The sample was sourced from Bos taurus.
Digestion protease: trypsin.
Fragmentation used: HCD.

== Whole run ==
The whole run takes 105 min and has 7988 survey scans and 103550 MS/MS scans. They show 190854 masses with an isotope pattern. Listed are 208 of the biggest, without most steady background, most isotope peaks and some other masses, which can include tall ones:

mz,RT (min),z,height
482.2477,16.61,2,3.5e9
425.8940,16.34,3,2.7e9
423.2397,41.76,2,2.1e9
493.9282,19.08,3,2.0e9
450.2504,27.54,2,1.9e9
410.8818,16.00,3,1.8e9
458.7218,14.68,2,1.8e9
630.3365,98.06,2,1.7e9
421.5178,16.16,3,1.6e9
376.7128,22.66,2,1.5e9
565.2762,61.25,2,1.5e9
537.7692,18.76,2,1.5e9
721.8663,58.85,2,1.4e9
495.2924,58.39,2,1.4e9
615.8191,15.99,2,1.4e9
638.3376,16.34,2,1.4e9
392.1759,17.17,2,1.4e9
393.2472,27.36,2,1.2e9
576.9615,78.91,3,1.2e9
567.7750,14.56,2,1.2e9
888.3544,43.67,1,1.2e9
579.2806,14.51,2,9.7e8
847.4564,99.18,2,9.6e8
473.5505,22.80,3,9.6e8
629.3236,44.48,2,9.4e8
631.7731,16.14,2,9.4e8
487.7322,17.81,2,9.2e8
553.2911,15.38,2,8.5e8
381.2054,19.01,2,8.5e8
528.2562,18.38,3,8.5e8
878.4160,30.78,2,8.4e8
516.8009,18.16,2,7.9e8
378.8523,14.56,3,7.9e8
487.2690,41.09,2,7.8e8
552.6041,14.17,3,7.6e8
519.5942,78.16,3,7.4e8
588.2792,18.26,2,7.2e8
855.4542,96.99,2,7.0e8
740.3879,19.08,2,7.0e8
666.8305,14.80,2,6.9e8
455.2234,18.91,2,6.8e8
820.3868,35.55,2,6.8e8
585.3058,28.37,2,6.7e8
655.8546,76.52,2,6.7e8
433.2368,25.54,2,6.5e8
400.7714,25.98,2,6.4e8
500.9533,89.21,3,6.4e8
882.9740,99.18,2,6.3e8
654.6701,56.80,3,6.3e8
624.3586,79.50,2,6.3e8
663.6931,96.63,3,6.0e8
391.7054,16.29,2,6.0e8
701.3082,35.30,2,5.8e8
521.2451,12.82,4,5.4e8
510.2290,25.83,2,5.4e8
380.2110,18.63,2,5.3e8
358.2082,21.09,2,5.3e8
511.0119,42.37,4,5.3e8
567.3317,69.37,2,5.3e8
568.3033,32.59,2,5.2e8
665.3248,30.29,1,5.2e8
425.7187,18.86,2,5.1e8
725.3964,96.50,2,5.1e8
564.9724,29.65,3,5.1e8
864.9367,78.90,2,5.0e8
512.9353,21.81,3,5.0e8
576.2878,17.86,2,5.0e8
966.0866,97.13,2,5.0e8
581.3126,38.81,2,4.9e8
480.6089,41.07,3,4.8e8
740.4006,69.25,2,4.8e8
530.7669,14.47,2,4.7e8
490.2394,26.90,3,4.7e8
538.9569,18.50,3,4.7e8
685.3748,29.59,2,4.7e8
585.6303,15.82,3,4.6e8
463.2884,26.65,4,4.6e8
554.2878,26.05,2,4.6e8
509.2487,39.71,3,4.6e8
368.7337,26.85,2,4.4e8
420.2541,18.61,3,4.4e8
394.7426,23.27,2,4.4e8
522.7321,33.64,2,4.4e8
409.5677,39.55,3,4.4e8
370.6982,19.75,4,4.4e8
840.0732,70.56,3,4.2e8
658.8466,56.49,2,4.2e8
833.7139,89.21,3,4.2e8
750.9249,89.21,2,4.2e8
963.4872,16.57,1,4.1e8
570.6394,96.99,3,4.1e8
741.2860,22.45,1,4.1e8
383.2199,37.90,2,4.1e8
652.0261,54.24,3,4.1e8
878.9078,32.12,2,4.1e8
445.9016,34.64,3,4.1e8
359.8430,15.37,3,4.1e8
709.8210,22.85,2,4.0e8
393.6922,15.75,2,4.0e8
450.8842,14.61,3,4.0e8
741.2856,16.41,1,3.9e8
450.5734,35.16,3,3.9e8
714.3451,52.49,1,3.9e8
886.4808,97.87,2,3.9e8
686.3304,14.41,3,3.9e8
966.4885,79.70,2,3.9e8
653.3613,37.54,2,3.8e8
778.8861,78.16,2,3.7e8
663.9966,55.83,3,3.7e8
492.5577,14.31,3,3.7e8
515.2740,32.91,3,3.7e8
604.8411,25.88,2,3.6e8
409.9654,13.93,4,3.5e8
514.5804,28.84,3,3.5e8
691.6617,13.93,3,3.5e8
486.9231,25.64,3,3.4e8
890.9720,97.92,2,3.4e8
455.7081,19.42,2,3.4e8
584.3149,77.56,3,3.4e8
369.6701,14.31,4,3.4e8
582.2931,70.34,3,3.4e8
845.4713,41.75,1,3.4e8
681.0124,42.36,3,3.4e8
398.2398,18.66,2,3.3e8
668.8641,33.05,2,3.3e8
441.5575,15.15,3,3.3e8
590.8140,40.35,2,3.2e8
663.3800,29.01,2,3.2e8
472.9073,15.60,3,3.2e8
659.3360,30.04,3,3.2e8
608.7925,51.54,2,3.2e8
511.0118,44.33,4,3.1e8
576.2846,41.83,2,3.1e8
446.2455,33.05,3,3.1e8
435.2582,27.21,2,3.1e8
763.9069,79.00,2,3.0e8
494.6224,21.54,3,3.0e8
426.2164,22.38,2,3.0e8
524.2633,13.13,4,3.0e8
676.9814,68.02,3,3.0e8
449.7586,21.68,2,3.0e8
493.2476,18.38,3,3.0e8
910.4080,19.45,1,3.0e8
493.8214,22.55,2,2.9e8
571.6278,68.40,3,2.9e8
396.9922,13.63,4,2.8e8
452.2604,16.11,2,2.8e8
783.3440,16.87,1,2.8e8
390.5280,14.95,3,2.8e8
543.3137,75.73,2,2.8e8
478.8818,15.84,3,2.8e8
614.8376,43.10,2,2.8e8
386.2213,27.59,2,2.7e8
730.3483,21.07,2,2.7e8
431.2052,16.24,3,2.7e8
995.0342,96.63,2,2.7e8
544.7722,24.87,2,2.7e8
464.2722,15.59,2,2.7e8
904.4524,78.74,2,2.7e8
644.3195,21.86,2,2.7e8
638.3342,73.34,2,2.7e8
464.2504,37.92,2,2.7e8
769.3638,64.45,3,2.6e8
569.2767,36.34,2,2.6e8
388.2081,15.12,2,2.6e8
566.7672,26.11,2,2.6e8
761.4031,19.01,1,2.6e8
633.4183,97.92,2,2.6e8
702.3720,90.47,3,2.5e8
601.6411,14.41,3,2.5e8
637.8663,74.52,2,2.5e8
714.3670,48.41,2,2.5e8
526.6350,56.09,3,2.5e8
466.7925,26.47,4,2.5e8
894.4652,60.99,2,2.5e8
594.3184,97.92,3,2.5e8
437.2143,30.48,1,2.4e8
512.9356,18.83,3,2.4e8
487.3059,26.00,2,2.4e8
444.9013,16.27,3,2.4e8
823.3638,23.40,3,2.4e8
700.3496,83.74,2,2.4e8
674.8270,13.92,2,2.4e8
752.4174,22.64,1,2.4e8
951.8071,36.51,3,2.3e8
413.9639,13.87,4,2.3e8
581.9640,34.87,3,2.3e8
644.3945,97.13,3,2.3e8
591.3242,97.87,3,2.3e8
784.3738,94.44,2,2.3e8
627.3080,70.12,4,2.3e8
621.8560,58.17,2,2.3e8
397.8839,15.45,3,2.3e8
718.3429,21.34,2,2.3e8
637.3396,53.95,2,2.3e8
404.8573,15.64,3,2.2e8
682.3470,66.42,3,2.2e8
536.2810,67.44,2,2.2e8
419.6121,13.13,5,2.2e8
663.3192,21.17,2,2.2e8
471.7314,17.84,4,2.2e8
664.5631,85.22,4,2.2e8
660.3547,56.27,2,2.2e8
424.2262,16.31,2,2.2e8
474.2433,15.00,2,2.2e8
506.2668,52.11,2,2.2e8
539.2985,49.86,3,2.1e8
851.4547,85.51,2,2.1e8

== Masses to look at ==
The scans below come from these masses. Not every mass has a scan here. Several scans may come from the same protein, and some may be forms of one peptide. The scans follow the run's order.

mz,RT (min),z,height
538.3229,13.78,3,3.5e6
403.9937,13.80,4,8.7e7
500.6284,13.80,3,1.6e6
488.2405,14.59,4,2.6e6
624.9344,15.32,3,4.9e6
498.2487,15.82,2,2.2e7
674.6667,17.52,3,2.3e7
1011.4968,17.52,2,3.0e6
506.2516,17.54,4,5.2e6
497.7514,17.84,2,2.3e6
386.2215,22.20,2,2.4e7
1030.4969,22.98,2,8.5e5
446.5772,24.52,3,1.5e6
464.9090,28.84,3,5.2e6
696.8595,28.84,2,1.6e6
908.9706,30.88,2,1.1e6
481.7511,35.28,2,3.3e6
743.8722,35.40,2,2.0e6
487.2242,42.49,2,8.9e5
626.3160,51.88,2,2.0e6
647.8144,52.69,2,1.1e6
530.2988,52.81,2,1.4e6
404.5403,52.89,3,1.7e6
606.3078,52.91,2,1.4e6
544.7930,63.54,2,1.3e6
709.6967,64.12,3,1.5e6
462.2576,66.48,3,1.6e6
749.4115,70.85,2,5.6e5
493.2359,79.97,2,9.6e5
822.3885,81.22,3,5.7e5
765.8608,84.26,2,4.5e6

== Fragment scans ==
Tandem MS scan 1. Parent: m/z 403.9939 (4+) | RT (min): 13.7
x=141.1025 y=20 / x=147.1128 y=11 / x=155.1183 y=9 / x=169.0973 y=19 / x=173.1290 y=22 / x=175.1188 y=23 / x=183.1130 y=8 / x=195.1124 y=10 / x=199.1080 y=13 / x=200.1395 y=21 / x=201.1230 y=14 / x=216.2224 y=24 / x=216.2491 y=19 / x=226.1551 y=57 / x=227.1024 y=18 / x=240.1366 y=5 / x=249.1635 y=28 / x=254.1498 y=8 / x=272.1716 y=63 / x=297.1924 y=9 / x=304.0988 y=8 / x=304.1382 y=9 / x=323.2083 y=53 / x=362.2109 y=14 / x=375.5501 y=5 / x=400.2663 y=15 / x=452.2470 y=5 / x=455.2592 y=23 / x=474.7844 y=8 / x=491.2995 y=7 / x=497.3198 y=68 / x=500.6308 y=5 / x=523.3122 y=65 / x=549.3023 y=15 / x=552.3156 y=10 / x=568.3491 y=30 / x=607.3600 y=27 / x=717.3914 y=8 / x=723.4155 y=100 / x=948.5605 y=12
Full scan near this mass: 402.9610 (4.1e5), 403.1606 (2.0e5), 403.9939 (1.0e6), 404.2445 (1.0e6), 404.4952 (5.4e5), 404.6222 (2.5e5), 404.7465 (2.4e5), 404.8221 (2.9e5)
ID: LSAKPAPPKPEPKPR 99%
Interpreted peaks:
141.1025 → int. PA-28
169.0973 → int. PA
173.1290 → a2
175.1188 → y1
183.1130 → b2-18
195.1124 → int. PP
199.1080 → int. PE-28
200.1395 → int. AK
201.1230 → b2
226.1551 → int. KP
227.1024 → int. PE
249.1635 → y4(2+)
254.1498 → b3-18
272.1716 → y2
297.1924 → int. AKP
323.2083 → int. PPK
362.2109 → y6(2+)
400.2663 → y3
452.2470 → int. PKPE
474.7844 → y8(2+)
491.2995 → int. PAPPK
497.3198 → y4
500.6308 → y14(3+)
523.3122 → y9(2+)
549.3023 → int. PPKPE
568.3491 → b6
723.4155 → y6
948.5605 → y8

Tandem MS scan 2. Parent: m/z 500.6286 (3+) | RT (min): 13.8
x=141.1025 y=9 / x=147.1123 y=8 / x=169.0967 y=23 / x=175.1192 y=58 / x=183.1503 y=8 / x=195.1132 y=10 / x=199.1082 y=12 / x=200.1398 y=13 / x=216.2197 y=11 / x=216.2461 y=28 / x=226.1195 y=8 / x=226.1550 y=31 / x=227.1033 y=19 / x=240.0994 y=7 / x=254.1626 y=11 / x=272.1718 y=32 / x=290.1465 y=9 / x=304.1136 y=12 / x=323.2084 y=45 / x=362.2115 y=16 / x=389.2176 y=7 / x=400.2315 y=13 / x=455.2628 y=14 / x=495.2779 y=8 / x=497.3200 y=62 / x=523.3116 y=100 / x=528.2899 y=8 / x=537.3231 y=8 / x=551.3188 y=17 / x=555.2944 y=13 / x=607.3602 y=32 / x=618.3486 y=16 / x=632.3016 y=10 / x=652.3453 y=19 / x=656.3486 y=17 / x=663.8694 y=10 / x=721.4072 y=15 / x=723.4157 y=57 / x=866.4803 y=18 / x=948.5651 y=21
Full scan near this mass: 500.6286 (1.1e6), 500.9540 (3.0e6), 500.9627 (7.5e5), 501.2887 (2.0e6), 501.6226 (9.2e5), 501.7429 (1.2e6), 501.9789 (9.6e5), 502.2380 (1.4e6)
Relative to scan 1, the neutral mass is about 113.08 Da lighter. The two peak together, so the shorter may have broken off the longer in the ion source. The peaks in common include that scan's y1, y2, y4, y6, y6(2+), y8 and y9(2+). Moved by the same mass: that scan's b6 to 455.2628 (b5 here).
ID: SAKPAPPKPEPKPR 99%
Interpreted peaks:
141.1025 → int. PA-28
169.0967 → int. PA
175.1192 → y1
195.1132 → int. PP
199.1082 → int. PE-28
200.1398 → int. AK
226.1550 → int. KP
227.1033 → int. PE
254.1626 → y2-18
272.1718 → y2
323.2084 → int. PPK
362.2115 → y6(2+)
455.2628 → b5
497.3200 → y4
523.3116 → y9(2+)
607.3602 → y11(2+)
723.4157 → y6
948.5651 → y8

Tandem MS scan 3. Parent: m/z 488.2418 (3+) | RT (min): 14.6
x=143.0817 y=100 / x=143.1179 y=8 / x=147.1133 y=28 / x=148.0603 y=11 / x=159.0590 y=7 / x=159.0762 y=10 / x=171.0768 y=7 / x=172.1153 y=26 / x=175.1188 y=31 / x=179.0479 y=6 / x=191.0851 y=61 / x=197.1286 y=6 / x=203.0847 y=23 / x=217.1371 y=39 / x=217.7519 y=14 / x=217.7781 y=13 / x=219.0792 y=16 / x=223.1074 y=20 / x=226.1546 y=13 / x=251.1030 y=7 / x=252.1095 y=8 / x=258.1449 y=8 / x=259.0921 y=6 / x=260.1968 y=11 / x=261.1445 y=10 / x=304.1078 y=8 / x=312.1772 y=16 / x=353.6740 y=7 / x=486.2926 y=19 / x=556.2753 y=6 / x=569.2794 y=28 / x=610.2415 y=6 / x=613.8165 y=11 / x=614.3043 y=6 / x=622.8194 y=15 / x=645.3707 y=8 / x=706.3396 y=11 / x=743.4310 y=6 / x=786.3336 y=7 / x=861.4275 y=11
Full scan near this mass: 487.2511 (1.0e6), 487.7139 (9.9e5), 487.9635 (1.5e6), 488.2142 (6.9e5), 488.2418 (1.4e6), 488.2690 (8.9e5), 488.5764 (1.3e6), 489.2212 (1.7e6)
ID: SMEEDKEKPKLE 90%
Interpreted peaks:
148.0603 → y1
191.0851 → a2
219.0792 → b2
261.1445 → y2
486.2926 → y4
613.8165 → y10-18(2+)
614.3043 → y10-17(2+)
622.8194 → y10(2+)
743.4310 → y6

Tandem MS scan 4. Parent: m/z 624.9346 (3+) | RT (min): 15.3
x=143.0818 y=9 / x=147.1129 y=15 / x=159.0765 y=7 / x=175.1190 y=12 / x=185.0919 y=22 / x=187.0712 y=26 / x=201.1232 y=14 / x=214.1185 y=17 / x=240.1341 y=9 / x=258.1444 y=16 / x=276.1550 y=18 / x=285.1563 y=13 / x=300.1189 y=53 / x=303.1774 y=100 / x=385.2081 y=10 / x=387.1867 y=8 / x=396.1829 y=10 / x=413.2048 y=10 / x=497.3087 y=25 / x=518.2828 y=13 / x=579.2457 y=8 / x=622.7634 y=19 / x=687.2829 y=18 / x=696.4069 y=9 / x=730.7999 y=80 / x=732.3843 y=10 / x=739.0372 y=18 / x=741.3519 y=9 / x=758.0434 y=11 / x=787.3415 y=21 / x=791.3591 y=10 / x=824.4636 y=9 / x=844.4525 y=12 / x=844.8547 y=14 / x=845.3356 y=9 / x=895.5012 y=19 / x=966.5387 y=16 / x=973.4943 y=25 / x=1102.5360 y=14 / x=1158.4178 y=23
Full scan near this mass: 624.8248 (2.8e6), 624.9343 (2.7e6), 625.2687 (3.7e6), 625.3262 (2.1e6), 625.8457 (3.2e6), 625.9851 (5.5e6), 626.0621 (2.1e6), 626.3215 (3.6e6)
ID: (+42.01)-AADISESGGHDC(+57.02)RGDQR 99%
Interpreted peaks:
159.0765 → int. AD-28
175.1190 → y1
185.0919 → b2
187.0712 → int. AD
201.1232 → int. IS
300.1189 → b3
303.1774 → y2
385.2081 → a4
387.1867 → int. ADIS
396.1829 → y6(2+)
413.2048 → b4
579.2457 → y10(2+)
622.7634 → y11(2+)
687.2829 → y12(2+)
730.7999 → y13(2+)
787.3415 → y14(2+)
791.3591 → y6
844.8547 → y15(2+)
Apparently also in the isolation window: AAAAAAQAQPGPVK (2+), giving b2 143.0818, y1 147.1129, b3 214.1185, b4 285.1563, y5 497.3087, y7 696.4069, y8 824.4636, y9 895.5012, y10 966.5387

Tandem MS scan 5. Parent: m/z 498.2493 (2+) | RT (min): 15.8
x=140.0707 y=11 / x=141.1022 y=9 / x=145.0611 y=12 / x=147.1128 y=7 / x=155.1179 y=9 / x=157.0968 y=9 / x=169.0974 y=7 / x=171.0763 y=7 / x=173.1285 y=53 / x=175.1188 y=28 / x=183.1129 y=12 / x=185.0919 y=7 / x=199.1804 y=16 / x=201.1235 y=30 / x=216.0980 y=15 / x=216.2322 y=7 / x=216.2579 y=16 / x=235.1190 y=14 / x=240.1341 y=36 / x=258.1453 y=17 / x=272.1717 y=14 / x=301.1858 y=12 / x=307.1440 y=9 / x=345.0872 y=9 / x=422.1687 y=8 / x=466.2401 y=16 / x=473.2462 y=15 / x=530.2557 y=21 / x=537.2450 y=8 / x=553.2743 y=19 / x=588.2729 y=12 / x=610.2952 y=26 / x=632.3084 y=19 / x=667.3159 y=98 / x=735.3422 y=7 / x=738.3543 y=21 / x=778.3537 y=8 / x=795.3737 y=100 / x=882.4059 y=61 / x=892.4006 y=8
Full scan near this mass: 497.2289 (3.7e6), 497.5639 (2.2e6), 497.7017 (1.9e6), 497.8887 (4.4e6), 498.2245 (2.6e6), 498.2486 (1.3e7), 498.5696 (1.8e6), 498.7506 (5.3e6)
ID: LSGAGGSGSFR 99%
Interpreted peaks:
145.0611 → int. SG
173.1285 → a2
175.1188 → y1
183.1129 → b2-18
201.1235 → b2
216.0980 → int. SGA
240.1341 → b3-18
258.1453 → b3
466.2401 → y4
530.2557 → b7
553.2743 → y5
610.2952 → y6
667.3159 → y7
738.3543 → y8
778.3537 → y9-17
795.3737 → y9
882.4059 → y10

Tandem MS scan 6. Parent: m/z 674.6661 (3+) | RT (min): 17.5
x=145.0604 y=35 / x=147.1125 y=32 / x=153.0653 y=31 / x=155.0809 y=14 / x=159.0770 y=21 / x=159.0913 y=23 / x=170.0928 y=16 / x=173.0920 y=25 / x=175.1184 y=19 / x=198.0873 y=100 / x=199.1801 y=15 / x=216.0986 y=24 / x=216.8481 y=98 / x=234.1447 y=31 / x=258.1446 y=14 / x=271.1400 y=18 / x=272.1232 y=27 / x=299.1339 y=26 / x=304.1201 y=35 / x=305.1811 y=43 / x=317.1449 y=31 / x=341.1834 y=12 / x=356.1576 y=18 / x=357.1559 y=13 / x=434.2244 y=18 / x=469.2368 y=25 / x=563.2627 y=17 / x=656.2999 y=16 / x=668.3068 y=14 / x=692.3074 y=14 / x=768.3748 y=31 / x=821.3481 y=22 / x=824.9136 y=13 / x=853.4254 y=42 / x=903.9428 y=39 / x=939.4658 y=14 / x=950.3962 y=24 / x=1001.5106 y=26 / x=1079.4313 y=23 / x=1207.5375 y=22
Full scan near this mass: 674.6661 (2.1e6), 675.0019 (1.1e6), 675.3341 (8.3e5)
ID: GSATGLSLKKEEEEEEASK 99%
Interpreted peaks:
145.0604 → b2
147.1125 → y1
155.0809 → int. AT-18
159.0770 → int. SA
173.0920 → int. AT
198.0873 → b3-18
216.0986 → b3
234.1447 → y2
258.1446 → int. KE
299.1339 → b4-18
305.1811 → y3
317.1449 → b4
356.1576 → b5-18
434.2244 → y4
469.2368 → b6-18
563.2627 → y5
668.3068 → y11(2+)
692.3074 → y6
768.3748 → y13(2+)
821.3481 → y7
824.9136 → y14(2+)
853.4254 → y15(2+)
903.9428 → y16(2+)
939.4658 → y17(2+)
950.3962 → y8
1079.4313 → y9
1207.5375 → y10

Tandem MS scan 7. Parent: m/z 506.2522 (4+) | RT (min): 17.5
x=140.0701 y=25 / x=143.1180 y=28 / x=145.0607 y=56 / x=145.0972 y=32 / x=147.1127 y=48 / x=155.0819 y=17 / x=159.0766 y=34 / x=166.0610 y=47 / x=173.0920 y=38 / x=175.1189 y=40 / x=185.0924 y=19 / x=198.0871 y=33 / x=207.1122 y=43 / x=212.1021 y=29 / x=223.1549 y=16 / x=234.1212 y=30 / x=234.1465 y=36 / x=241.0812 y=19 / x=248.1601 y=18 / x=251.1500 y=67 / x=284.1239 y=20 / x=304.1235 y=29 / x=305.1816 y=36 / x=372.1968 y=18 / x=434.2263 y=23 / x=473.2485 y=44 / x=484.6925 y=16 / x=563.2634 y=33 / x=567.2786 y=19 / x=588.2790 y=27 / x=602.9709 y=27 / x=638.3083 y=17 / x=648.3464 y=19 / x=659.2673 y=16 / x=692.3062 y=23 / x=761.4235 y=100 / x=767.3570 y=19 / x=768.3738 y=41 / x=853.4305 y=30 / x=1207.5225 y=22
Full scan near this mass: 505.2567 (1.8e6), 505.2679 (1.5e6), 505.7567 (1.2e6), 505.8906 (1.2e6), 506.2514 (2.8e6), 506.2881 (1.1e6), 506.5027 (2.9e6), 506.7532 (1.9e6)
Same neutral mass as scan 6, in a different charge state and at about the same time. The peaks in common include that scan's y2, y3, y4, y5, y6, y10, y13(2+) and y15(2+).
ID: GSATGLSLKKEEEEEEASK 99%
Interpreted peaks:
145.0607 → b2
147.1127 → y1
198.0871 → b3-18
234.1465 → y2
305.1816 → y3
434.2263 → y4
563.2634 → y5
602.9709 → y16(3+)
692.3062 → y6
768.3738 → y13(2+)
853.4305 → y15(2+)
1207.5225 → y10

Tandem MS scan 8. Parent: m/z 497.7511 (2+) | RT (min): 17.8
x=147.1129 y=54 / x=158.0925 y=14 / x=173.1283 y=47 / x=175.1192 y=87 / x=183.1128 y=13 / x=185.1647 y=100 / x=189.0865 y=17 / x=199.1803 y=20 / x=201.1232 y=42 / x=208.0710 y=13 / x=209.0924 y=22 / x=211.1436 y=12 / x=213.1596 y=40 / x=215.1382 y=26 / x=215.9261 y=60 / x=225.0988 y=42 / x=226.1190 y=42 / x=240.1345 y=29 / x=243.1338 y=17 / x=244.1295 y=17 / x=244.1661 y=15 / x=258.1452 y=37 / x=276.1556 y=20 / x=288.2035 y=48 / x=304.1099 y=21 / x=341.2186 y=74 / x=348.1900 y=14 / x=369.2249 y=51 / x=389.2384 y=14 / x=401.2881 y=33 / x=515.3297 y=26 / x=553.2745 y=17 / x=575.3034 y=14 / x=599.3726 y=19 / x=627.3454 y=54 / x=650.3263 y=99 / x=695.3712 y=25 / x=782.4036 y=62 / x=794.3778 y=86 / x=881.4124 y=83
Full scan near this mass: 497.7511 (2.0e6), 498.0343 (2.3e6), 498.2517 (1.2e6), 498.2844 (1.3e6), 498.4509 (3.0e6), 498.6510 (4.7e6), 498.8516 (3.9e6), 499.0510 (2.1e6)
ID: ISGSPSSGFR 99%
Interpreted peaks:
158.0925 → y1-17
173.1283 → a2
175.1192 → y1
183.1128 → b2-18
201.1232 → b2
240.1345 → b3-18
258.1452 → b3
553.2745 → y5
650.3263 → y6
794.3778 → y8
881.4124 → y9

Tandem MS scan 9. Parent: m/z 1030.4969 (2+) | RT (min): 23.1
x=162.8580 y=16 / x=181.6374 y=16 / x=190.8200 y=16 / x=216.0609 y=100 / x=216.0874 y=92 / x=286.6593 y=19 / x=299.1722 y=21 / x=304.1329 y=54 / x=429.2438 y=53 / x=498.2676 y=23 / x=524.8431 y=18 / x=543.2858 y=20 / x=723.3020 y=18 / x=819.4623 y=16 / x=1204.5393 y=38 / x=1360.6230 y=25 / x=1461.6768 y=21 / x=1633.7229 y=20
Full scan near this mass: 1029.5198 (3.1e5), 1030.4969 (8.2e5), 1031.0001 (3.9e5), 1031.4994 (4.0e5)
ID: GIQQATTGVSQETSENPANK 90%
Interpreted peaks:
299.1722 → b3
429.2438 → y4
498.2676 → b5
543.2858 → y5
1204.5393 → y11
1360.6230 → y13
1461.6768 → y14

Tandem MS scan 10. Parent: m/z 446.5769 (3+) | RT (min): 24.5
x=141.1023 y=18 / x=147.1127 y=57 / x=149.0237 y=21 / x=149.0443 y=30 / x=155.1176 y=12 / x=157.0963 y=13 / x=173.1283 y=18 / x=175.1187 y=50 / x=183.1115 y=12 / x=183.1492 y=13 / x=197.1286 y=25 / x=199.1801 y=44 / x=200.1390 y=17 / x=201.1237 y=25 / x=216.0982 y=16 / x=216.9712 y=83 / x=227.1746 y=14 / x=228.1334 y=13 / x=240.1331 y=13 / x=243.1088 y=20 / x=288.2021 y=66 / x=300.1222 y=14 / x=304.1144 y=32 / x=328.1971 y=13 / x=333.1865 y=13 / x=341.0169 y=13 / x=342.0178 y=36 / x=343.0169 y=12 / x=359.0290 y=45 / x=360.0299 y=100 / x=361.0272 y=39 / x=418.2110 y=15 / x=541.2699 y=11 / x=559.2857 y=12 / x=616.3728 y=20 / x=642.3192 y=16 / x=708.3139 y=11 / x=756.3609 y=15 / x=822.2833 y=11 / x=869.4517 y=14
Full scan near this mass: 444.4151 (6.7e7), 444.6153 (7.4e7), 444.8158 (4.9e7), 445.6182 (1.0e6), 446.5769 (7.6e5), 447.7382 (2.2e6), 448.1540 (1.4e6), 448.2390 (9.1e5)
ID: AGNILLNTEGHAK 99%
Interpreted peaks:
147.1127 → y1
200.1390 → y2-18
201.1237 → y2-17
243.1088 → b3
541.2699 → y5
642.3192 → y6
756.3609 → y7
869.4517 → y8

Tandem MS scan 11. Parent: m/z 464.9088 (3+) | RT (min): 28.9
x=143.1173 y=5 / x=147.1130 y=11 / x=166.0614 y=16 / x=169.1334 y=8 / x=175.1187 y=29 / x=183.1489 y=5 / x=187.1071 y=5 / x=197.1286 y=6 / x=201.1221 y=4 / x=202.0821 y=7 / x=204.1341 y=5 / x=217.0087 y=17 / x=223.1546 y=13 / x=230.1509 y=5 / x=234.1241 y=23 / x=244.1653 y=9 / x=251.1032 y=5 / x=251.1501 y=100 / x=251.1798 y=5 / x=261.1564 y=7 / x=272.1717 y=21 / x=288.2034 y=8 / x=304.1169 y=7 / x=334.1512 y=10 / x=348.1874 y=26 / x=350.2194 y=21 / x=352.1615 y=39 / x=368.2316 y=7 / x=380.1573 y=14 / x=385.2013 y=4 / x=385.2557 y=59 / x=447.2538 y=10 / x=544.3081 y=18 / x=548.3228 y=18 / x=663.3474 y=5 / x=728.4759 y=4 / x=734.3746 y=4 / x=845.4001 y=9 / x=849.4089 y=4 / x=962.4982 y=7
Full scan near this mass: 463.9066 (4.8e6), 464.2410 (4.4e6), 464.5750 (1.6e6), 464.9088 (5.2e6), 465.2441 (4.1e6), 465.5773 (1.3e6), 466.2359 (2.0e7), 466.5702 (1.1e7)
ID: SNTKLDADYPLR 99%
Interpreted peaks:
175.1187 → y1
202.0821 → b2
288.2034 → y2
368.2316 → y3-17
385.2557 → y3
544.3081 → b5
548.3228 → y4
663.3474 → y5
845.4001 → b8
849.4089 → y7
962.4982 → y8

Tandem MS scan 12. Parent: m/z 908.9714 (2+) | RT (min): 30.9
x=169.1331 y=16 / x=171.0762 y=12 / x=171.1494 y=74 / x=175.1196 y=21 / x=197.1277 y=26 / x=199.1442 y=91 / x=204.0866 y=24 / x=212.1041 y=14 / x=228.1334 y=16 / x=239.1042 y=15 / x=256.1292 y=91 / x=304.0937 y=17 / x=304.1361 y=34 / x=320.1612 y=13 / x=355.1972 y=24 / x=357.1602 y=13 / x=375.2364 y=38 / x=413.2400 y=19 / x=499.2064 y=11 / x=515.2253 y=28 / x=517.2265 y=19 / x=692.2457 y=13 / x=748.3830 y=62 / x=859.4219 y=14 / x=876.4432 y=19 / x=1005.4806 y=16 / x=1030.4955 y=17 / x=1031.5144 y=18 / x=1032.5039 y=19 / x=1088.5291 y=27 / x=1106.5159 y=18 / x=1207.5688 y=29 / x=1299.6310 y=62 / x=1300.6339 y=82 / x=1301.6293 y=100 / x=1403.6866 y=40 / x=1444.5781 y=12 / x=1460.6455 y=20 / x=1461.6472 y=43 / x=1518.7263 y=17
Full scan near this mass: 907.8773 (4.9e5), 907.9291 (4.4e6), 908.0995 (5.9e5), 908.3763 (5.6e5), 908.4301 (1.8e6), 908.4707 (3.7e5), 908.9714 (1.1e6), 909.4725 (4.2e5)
ID: unidentified

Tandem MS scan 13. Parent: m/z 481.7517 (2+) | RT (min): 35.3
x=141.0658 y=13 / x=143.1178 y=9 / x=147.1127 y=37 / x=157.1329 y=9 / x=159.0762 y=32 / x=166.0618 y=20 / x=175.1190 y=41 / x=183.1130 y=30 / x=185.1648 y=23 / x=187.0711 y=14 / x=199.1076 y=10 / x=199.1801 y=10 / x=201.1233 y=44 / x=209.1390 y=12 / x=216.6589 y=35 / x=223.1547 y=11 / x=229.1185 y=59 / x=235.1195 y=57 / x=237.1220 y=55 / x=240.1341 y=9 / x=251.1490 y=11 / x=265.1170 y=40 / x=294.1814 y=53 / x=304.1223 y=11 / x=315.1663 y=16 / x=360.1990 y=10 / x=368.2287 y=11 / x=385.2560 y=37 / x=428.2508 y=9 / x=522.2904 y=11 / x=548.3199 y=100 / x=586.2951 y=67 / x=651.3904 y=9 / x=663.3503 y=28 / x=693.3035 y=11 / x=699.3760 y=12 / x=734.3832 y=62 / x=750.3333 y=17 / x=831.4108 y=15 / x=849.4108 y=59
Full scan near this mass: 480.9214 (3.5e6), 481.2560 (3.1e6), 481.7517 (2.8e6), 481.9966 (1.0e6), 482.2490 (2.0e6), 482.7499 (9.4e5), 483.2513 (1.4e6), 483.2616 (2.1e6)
Relative to scan 11, this peptide measures about 430.22 Da lighter. The peaks in common include that scan's y1, y3, y4, y5 and y7.
ID: LDADYPLR 99%
Interpreted peaks:
159.0762 → int. DA-28
175.1190 → y1
187.0711 → int. DA
201.1233 → a2
229.1185 → b2
368.2287 → y3-17
385.2560 → y3
548.3199 → y4
663.3503 → y5
734.3832 → y6
849.4108 → y7

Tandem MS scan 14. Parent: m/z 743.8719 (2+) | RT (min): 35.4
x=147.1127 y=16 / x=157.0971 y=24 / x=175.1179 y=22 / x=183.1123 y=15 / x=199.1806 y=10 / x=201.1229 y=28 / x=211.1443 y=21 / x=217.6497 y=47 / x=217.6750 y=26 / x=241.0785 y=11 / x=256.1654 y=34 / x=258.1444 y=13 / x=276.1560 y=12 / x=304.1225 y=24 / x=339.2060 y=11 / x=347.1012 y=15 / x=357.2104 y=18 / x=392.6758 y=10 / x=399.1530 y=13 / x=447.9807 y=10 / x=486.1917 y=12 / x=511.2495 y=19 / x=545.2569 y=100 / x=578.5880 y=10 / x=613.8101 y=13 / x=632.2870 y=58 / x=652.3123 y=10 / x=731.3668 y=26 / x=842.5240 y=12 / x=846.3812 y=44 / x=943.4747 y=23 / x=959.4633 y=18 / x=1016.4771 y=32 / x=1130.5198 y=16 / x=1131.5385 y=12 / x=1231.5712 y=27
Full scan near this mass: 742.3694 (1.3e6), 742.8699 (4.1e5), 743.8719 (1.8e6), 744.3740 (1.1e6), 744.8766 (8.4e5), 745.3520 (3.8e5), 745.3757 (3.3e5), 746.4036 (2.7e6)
ID: GVVTNGLDVSPGDEK 99%
Interpreted peaks:
147.1127 → y1
157.0971 → b2
183.1123 → int. VT-18
201.1229 → int. VT
256.1654 → b3
258.1444 → y2-18
276.1560 → y2
339.2060 → b4-18
357.2104 → b4
399.1530 → int. PGDE
511.2495 → b6-17
545.2569 → y5
632.2870 → y6
731.3668 → y7
846.3812 → y8
959.4633 → y9
1016.4771 → y10
1130.5198 → y11
1231.5712 → y12

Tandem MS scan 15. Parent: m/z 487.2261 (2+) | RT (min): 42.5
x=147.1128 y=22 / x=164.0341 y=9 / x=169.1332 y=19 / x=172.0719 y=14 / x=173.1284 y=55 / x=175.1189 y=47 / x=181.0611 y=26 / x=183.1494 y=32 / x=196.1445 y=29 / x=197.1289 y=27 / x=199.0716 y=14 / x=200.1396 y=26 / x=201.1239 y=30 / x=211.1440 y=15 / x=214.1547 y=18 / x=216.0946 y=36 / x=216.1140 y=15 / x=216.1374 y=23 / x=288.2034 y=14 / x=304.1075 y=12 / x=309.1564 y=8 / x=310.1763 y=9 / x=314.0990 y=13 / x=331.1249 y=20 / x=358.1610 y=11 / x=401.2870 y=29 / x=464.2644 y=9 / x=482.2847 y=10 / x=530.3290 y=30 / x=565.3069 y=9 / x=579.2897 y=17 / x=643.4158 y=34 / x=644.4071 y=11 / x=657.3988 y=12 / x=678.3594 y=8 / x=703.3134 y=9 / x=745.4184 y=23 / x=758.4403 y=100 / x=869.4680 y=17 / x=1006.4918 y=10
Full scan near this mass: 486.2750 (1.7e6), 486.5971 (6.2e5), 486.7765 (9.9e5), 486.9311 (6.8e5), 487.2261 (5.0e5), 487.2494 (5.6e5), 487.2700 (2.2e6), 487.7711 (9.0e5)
ID: GNVMDFYK 90%
Interpreted peaks:
147.1128 → y1
172.0719 → b2
310.1763 → y2
703.3134 → y5

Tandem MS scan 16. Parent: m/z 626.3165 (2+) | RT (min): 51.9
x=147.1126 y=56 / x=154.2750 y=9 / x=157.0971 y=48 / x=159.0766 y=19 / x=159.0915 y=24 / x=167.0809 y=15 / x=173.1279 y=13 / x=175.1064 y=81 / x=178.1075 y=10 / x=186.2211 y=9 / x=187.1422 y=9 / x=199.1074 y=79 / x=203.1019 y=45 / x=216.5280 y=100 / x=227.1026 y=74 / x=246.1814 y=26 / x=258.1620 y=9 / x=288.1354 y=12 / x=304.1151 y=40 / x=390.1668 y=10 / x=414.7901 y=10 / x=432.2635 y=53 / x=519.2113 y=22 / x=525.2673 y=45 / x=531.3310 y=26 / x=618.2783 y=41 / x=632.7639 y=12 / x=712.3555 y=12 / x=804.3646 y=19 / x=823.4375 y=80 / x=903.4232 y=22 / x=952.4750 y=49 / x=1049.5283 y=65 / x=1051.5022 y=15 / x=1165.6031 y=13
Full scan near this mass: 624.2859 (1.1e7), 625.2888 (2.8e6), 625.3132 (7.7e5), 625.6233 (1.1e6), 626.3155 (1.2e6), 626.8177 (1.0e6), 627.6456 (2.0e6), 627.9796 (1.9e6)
ID: TTPEYEVWVK 99%
Interpreted peaks:
147.1126 → y1
159.0915 → Imm-W
175.1064 → a2
199.1074 → int. TP
203.1019 → b2
227.1026 → int. PE
246.1814 → y2
390.1668 → int. PEY
432.2635 → y3
519.2113 → int. PEYE
525.2673 → y8(2+)
531.3310 → y4
618.2783 → int. PEYEV
823.4375 → y6
952.4750 → y7
1049.5283 → y8

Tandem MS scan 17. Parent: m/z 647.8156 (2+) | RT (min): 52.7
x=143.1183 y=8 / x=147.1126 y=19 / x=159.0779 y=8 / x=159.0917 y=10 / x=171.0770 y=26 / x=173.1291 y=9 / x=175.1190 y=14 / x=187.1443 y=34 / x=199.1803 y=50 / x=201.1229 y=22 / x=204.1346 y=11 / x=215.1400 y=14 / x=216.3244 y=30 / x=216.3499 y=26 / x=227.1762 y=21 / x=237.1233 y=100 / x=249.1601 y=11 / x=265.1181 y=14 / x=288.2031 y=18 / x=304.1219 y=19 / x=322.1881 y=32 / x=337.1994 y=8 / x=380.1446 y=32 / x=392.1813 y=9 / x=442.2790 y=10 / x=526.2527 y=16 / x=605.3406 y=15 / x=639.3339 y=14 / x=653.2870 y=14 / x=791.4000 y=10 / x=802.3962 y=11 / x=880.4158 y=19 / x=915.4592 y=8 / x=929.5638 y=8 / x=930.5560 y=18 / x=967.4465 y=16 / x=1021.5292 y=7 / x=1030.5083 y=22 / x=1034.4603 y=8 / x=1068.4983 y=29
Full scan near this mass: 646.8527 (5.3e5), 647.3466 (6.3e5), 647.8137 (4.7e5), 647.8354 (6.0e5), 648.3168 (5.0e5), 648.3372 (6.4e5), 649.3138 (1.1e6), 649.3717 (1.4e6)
ID: TYDLYITYDK 99%
Interpreted peaks:
147.1126 → y1
237.1233 → a2
265.1181 → b2
380.1446 → b3
392.1813 → int. YDL
526.2527 → y4
639.3339 → y5
802.3962 → y6
1030.5083 → y8

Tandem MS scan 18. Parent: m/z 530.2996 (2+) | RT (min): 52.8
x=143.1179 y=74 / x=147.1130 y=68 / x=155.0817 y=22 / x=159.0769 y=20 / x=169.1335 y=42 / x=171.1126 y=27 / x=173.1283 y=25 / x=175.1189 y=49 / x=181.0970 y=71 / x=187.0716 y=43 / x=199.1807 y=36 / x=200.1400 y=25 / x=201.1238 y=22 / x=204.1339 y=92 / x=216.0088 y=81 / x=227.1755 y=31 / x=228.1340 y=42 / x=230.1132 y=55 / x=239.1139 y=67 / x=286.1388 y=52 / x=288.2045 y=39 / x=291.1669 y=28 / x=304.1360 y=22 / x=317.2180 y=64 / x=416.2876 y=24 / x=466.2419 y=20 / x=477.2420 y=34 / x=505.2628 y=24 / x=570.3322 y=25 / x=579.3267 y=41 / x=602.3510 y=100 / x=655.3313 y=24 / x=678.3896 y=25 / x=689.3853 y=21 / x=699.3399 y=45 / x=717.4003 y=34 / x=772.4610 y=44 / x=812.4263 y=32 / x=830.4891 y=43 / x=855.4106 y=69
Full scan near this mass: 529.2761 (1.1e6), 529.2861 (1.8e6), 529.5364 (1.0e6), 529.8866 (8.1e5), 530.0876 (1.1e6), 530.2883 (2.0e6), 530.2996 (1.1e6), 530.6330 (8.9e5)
ID: TQLFALNPR 70%; another sequence or form 30%
Interpreted peaks:
175.1189 → y1
230.1132 → b2
570.3322 → y5
717.4003 → y6
830.4891 → y7

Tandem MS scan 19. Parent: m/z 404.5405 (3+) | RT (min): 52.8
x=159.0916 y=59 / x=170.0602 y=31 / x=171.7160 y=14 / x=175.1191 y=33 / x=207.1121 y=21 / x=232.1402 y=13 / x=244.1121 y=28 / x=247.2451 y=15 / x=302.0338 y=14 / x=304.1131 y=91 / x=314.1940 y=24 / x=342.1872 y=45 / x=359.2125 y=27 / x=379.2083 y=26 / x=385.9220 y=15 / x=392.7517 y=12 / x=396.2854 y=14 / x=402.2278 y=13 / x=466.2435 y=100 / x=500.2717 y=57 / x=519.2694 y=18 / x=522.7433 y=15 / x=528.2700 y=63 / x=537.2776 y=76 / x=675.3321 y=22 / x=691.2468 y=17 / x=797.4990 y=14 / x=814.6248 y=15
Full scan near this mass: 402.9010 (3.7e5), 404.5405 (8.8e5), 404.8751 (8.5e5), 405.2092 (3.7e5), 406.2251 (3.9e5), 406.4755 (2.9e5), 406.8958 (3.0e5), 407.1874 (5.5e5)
ID: RGGAWFASFGR 99%
Interpreted peaks:
159.0916 → Imm-W
175.1191 → y1
232.1402 → y2
314.1940 → a4
342.1872 → b4
379.2083 → y3
466.2435 → y4
500.2717 → a5
519.2694 → y5-18
528.2700 → b5
537.2776 → y5
675.3321 → b6

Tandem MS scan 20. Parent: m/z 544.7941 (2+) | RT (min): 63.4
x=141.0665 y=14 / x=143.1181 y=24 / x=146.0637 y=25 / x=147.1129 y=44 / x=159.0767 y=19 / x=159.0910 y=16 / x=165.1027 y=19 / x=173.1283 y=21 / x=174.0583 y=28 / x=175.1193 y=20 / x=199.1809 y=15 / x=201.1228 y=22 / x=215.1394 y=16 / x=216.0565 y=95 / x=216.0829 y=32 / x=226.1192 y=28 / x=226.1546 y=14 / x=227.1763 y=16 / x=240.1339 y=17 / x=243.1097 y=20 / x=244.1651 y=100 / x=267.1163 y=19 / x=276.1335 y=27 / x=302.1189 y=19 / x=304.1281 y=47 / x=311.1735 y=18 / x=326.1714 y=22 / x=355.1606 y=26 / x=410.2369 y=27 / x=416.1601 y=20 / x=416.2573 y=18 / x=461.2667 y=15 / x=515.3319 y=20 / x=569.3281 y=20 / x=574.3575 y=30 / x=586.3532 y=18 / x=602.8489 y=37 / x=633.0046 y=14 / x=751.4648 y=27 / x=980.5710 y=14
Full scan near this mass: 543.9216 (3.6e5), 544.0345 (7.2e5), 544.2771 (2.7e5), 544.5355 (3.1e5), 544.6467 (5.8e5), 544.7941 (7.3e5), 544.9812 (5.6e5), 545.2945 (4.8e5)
ID: (+42.01)-MQNVINTVK 70%; another sequence or form 30%
Interpreted peaks:
146.0637 → a1
147.1129 → y1
174.0583 → b1
302.1189 → b2
416.1601 → b3
574.3575 → y5

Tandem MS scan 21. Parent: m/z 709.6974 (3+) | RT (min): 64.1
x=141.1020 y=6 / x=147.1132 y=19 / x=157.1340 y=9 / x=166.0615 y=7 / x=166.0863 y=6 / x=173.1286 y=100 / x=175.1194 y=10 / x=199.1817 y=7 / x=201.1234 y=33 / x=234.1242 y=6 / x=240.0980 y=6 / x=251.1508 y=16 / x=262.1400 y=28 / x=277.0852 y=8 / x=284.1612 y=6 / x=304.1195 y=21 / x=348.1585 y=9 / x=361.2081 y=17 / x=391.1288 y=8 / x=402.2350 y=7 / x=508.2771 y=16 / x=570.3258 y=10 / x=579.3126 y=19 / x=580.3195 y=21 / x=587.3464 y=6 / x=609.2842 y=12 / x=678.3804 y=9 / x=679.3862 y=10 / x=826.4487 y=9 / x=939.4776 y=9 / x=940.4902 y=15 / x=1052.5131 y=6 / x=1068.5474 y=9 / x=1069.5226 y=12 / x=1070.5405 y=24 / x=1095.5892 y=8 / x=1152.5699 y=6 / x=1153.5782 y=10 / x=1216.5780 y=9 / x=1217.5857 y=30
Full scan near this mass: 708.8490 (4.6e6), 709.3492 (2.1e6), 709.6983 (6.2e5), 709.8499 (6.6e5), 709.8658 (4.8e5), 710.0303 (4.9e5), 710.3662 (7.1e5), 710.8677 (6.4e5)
ID: IHHGMDDLIGGGHSILEGLR 60%; another sequence or form 40%
Interpreted peaks:
175.1194 → y1
251.1508 → b2
570.3258 → y5-17
587.3464 → y5
1095.5892 → y11
Apparently also in the isolation window: TVM(+15.99)ENFVAFVDK (2+), giving y1 147.1132, b2 201.1234, y2 262.1400, b3 348.1585, y3 361.2081, y4 508.2771, y5 579.3126, y6 678.3804

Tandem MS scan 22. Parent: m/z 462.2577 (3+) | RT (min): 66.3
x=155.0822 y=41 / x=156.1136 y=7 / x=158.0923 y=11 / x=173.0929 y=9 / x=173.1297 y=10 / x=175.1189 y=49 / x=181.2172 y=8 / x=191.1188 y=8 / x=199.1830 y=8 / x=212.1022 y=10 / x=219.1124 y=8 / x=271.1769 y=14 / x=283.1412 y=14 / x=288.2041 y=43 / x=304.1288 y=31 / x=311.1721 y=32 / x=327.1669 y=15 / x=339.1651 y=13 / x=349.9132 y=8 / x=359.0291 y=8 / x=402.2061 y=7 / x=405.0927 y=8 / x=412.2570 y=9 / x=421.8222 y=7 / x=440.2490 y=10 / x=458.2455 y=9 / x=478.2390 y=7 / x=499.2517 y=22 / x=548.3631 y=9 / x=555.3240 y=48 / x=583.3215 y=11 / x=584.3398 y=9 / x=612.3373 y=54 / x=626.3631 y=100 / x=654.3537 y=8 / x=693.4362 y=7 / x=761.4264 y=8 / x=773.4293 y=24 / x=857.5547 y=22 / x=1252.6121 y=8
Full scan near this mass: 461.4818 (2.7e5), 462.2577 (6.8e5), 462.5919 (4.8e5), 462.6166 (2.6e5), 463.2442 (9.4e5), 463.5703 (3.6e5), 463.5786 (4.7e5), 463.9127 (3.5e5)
ID: no confident match

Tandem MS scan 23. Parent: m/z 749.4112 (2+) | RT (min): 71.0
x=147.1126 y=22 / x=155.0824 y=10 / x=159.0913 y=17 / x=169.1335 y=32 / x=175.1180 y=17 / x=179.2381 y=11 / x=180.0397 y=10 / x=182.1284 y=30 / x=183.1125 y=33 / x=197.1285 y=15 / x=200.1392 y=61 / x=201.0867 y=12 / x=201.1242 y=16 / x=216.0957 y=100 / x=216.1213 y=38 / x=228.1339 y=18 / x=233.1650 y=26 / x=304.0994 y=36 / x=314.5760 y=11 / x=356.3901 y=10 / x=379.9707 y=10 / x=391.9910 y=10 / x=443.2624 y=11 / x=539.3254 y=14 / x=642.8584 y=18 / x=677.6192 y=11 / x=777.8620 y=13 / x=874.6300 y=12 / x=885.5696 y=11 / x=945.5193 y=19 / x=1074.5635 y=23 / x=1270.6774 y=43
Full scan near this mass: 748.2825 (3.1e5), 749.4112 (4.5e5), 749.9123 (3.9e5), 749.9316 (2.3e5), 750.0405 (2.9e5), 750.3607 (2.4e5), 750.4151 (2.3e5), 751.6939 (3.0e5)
ID: QVPVESDLQEIIK 80%; another sequence or form 20%
Interpreted peaks:
147.1126 → y1
200.1392 → a2
228.1339 → b2
945.5193 → y8
1074.5635 → y9
1270.6774 → y11

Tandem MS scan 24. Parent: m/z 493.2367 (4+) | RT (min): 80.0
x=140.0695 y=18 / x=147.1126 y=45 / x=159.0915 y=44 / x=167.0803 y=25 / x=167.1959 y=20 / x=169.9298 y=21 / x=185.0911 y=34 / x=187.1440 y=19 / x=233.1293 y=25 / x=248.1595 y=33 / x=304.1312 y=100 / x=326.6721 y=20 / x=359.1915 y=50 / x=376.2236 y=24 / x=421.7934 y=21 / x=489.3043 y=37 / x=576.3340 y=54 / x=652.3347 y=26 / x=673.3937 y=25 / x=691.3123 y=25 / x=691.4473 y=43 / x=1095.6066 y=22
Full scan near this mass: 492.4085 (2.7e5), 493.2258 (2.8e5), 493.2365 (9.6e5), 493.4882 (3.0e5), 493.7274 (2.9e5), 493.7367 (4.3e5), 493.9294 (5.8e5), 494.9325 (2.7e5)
ID: no peptide assigned

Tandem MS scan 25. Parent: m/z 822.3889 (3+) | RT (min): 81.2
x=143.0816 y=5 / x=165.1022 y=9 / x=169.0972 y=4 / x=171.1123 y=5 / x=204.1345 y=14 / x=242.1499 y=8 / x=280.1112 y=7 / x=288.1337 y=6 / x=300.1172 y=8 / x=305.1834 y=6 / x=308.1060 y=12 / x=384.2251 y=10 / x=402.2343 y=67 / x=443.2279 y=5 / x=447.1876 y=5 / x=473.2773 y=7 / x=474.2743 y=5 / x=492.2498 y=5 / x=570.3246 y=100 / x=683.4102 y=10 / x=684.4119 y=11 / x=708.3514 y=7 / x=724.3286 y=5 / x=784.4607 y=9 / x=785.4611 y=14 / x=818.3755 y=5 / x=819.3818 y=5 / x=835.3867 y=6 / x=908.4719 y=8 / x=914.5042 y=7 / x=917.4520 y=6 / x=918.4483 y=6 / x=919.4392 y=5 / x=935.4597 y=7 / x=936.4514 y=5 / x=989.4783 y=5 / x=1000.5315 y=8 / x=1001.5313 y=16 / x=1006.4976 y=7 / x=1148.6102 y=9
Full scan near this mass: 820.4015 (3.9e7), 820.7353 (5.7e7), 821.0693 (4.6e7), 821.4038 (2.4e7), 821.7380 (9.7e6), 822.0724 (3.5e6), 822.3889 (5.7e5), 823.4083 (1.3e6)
ID: AAEDYGVTKTDMFQTVDLFEGK 60%; another sequence or form 40%
Interpreted peaks:
143.0816 → b2
204.1345 → y2
708.3514 → y6
908.4719 → y8

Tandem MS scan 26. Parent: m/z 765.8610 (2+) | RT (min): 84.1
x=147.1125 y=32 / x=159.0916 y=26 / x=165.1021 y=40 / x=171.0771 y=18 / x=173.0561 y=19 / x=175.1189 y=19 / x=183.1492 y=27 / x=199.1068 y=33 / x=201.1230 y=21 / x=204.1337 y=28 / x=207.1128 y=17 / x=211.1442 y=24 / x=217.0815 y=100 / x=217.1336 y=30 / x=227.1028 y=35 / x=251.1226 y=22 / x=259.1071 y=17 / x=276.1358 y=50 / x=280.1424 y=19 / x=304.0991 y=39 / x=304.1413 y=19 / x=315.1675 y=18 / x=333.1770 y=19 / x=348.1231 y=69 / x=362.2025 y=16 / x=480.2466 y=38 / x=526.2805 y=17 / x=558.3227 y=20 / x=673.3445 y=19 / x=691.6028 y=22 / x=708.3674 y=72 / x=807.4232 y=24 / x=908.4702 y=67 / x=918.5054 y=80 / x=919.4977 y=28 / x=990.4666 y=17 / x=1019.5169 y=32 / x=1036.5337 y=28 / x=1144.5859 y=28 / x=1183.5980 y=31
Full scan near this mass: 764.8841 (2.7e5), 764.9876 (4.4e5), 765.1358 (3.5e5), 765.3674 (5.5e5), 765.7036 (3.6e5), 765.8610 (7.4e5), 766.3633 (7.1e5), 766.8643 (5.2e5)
ID: TDMFQTVDLFEGK 99%
Interpreted peaks:
147.1125 → y1
201.1230 → int. TV
204.1337 → y2
217.0815 → b2
276.1358 → int. FQ
315.1675 → y3-18
333.1770 → y3
348.1231 → b3
480.2466 → y4
807.4232 → y7
908.4702 → y8
1036.5337 → y9
1183.5980 → y10

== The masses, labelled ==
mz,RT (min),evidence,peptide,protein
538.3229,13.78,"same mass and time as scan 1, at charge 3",LSAKPAPPKPEPKPR,HMGN3
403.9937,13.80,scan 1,LSAKPAPPKPEPKPR,HMGN3
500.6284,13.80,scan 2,SAKPAPPKPEPKPR,HMGN3
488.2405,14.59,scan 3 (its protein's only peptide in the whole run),SMEEDKEKPKLE,AIG1 (rests on one peptide)
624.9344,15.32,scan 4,(+42.01)-AADISESGGHDC(+57.02)RGDQR,DENR
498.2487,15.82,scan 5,LSGAGGSGSFR,INA
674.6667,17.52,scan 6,GSATGLSLKKEEEEEEASK,INA
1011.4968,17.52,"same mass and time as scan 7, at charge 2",GSATGLSLKKEEEEEEASK,INA
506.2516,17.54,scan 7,GSATGLSLKKEEEEEEASK,INA
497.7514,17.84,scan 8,ISGSPSSGFR,NEFM
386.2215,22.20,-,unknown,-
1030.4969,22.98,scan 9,GIQQATTGVSQETSENPANK,NR3C1
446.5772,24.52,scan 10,AGNILLNTEGHAK,STK4
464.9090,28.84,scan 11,SNTKLDADYPLR,DENR
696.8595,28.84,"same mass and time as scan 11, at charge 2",SNTKLDADYPLR,DENR
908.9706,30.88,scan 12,unknown,-
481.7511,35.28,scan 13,LDADYPLR,DENR
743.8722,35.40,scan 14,GVVTNGLDVSPGDEK,NEFM
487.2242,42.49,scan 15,GNVMDFYK,NR3C1
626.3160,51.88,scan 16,TTPEYEVWVK,PECAM1
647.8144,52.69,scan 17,TYDLYITYDK,ATG3
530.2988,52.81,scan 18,TQLFALNPR (uncertain),"PCDHGA8, if the peptide is right"
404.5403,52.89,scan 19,RGGAWFASFGR,NDUFV1
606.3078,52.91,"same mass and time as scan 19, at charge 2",RGGAWFASFGR,NDUFV1
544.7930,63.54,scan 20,(+42.01)-MQNVINTVK (uncertain),"ATG3, if the peptide is right"
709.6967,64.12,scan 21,IHHGMDDLIGGGHSILEGLR (uncertain),"GOSR2, if the peptide is right"
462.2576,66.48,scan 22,unknown,-
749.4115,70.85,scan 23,QVPVESDLQEIIK (uncertain),"STK4, if the peptide is right"
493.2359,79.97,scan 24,unknown,-
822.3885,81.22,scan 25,AAEDYGVTKTDMFQTVDLFEGK (uncertain),"TAGLN, if the peptide is right"
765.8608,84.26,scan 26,TDMFQTVDLFEGK,TAGLN

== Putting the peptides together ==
- Scans 1 and 2: 2 peptides of High mobility group nucleosome-binding domain-containing protein 3 (HMGN3, Q3ZBV4). These scans cover residues 30-44 of its 100 residues.
- Scans 4, 11 and 13: 3 peptides of Density-regulated protein (DENR, Q2HJ47). These scans cover residues 2-30 of its 198 residues.
- Scans 5, 6 and 7: 2 peptides of Alpha-internexin (INA, Q08DH7). These scans cover residues 29-39 and 439-457 of its 499 residues.
- Scans 8 and 14: 2 peptides of Neurofilament medium polypeptide (NEFM, O77788). These scans cover residues 27-36 and 838-852 of its 926 residues.
- Scans 9 and 15: 2 peptides of Glucocorticoid receptor (NR3C1, A0A3Q1M7I4). These scans cover residues 25-32 and 504-523 of its 782 residues.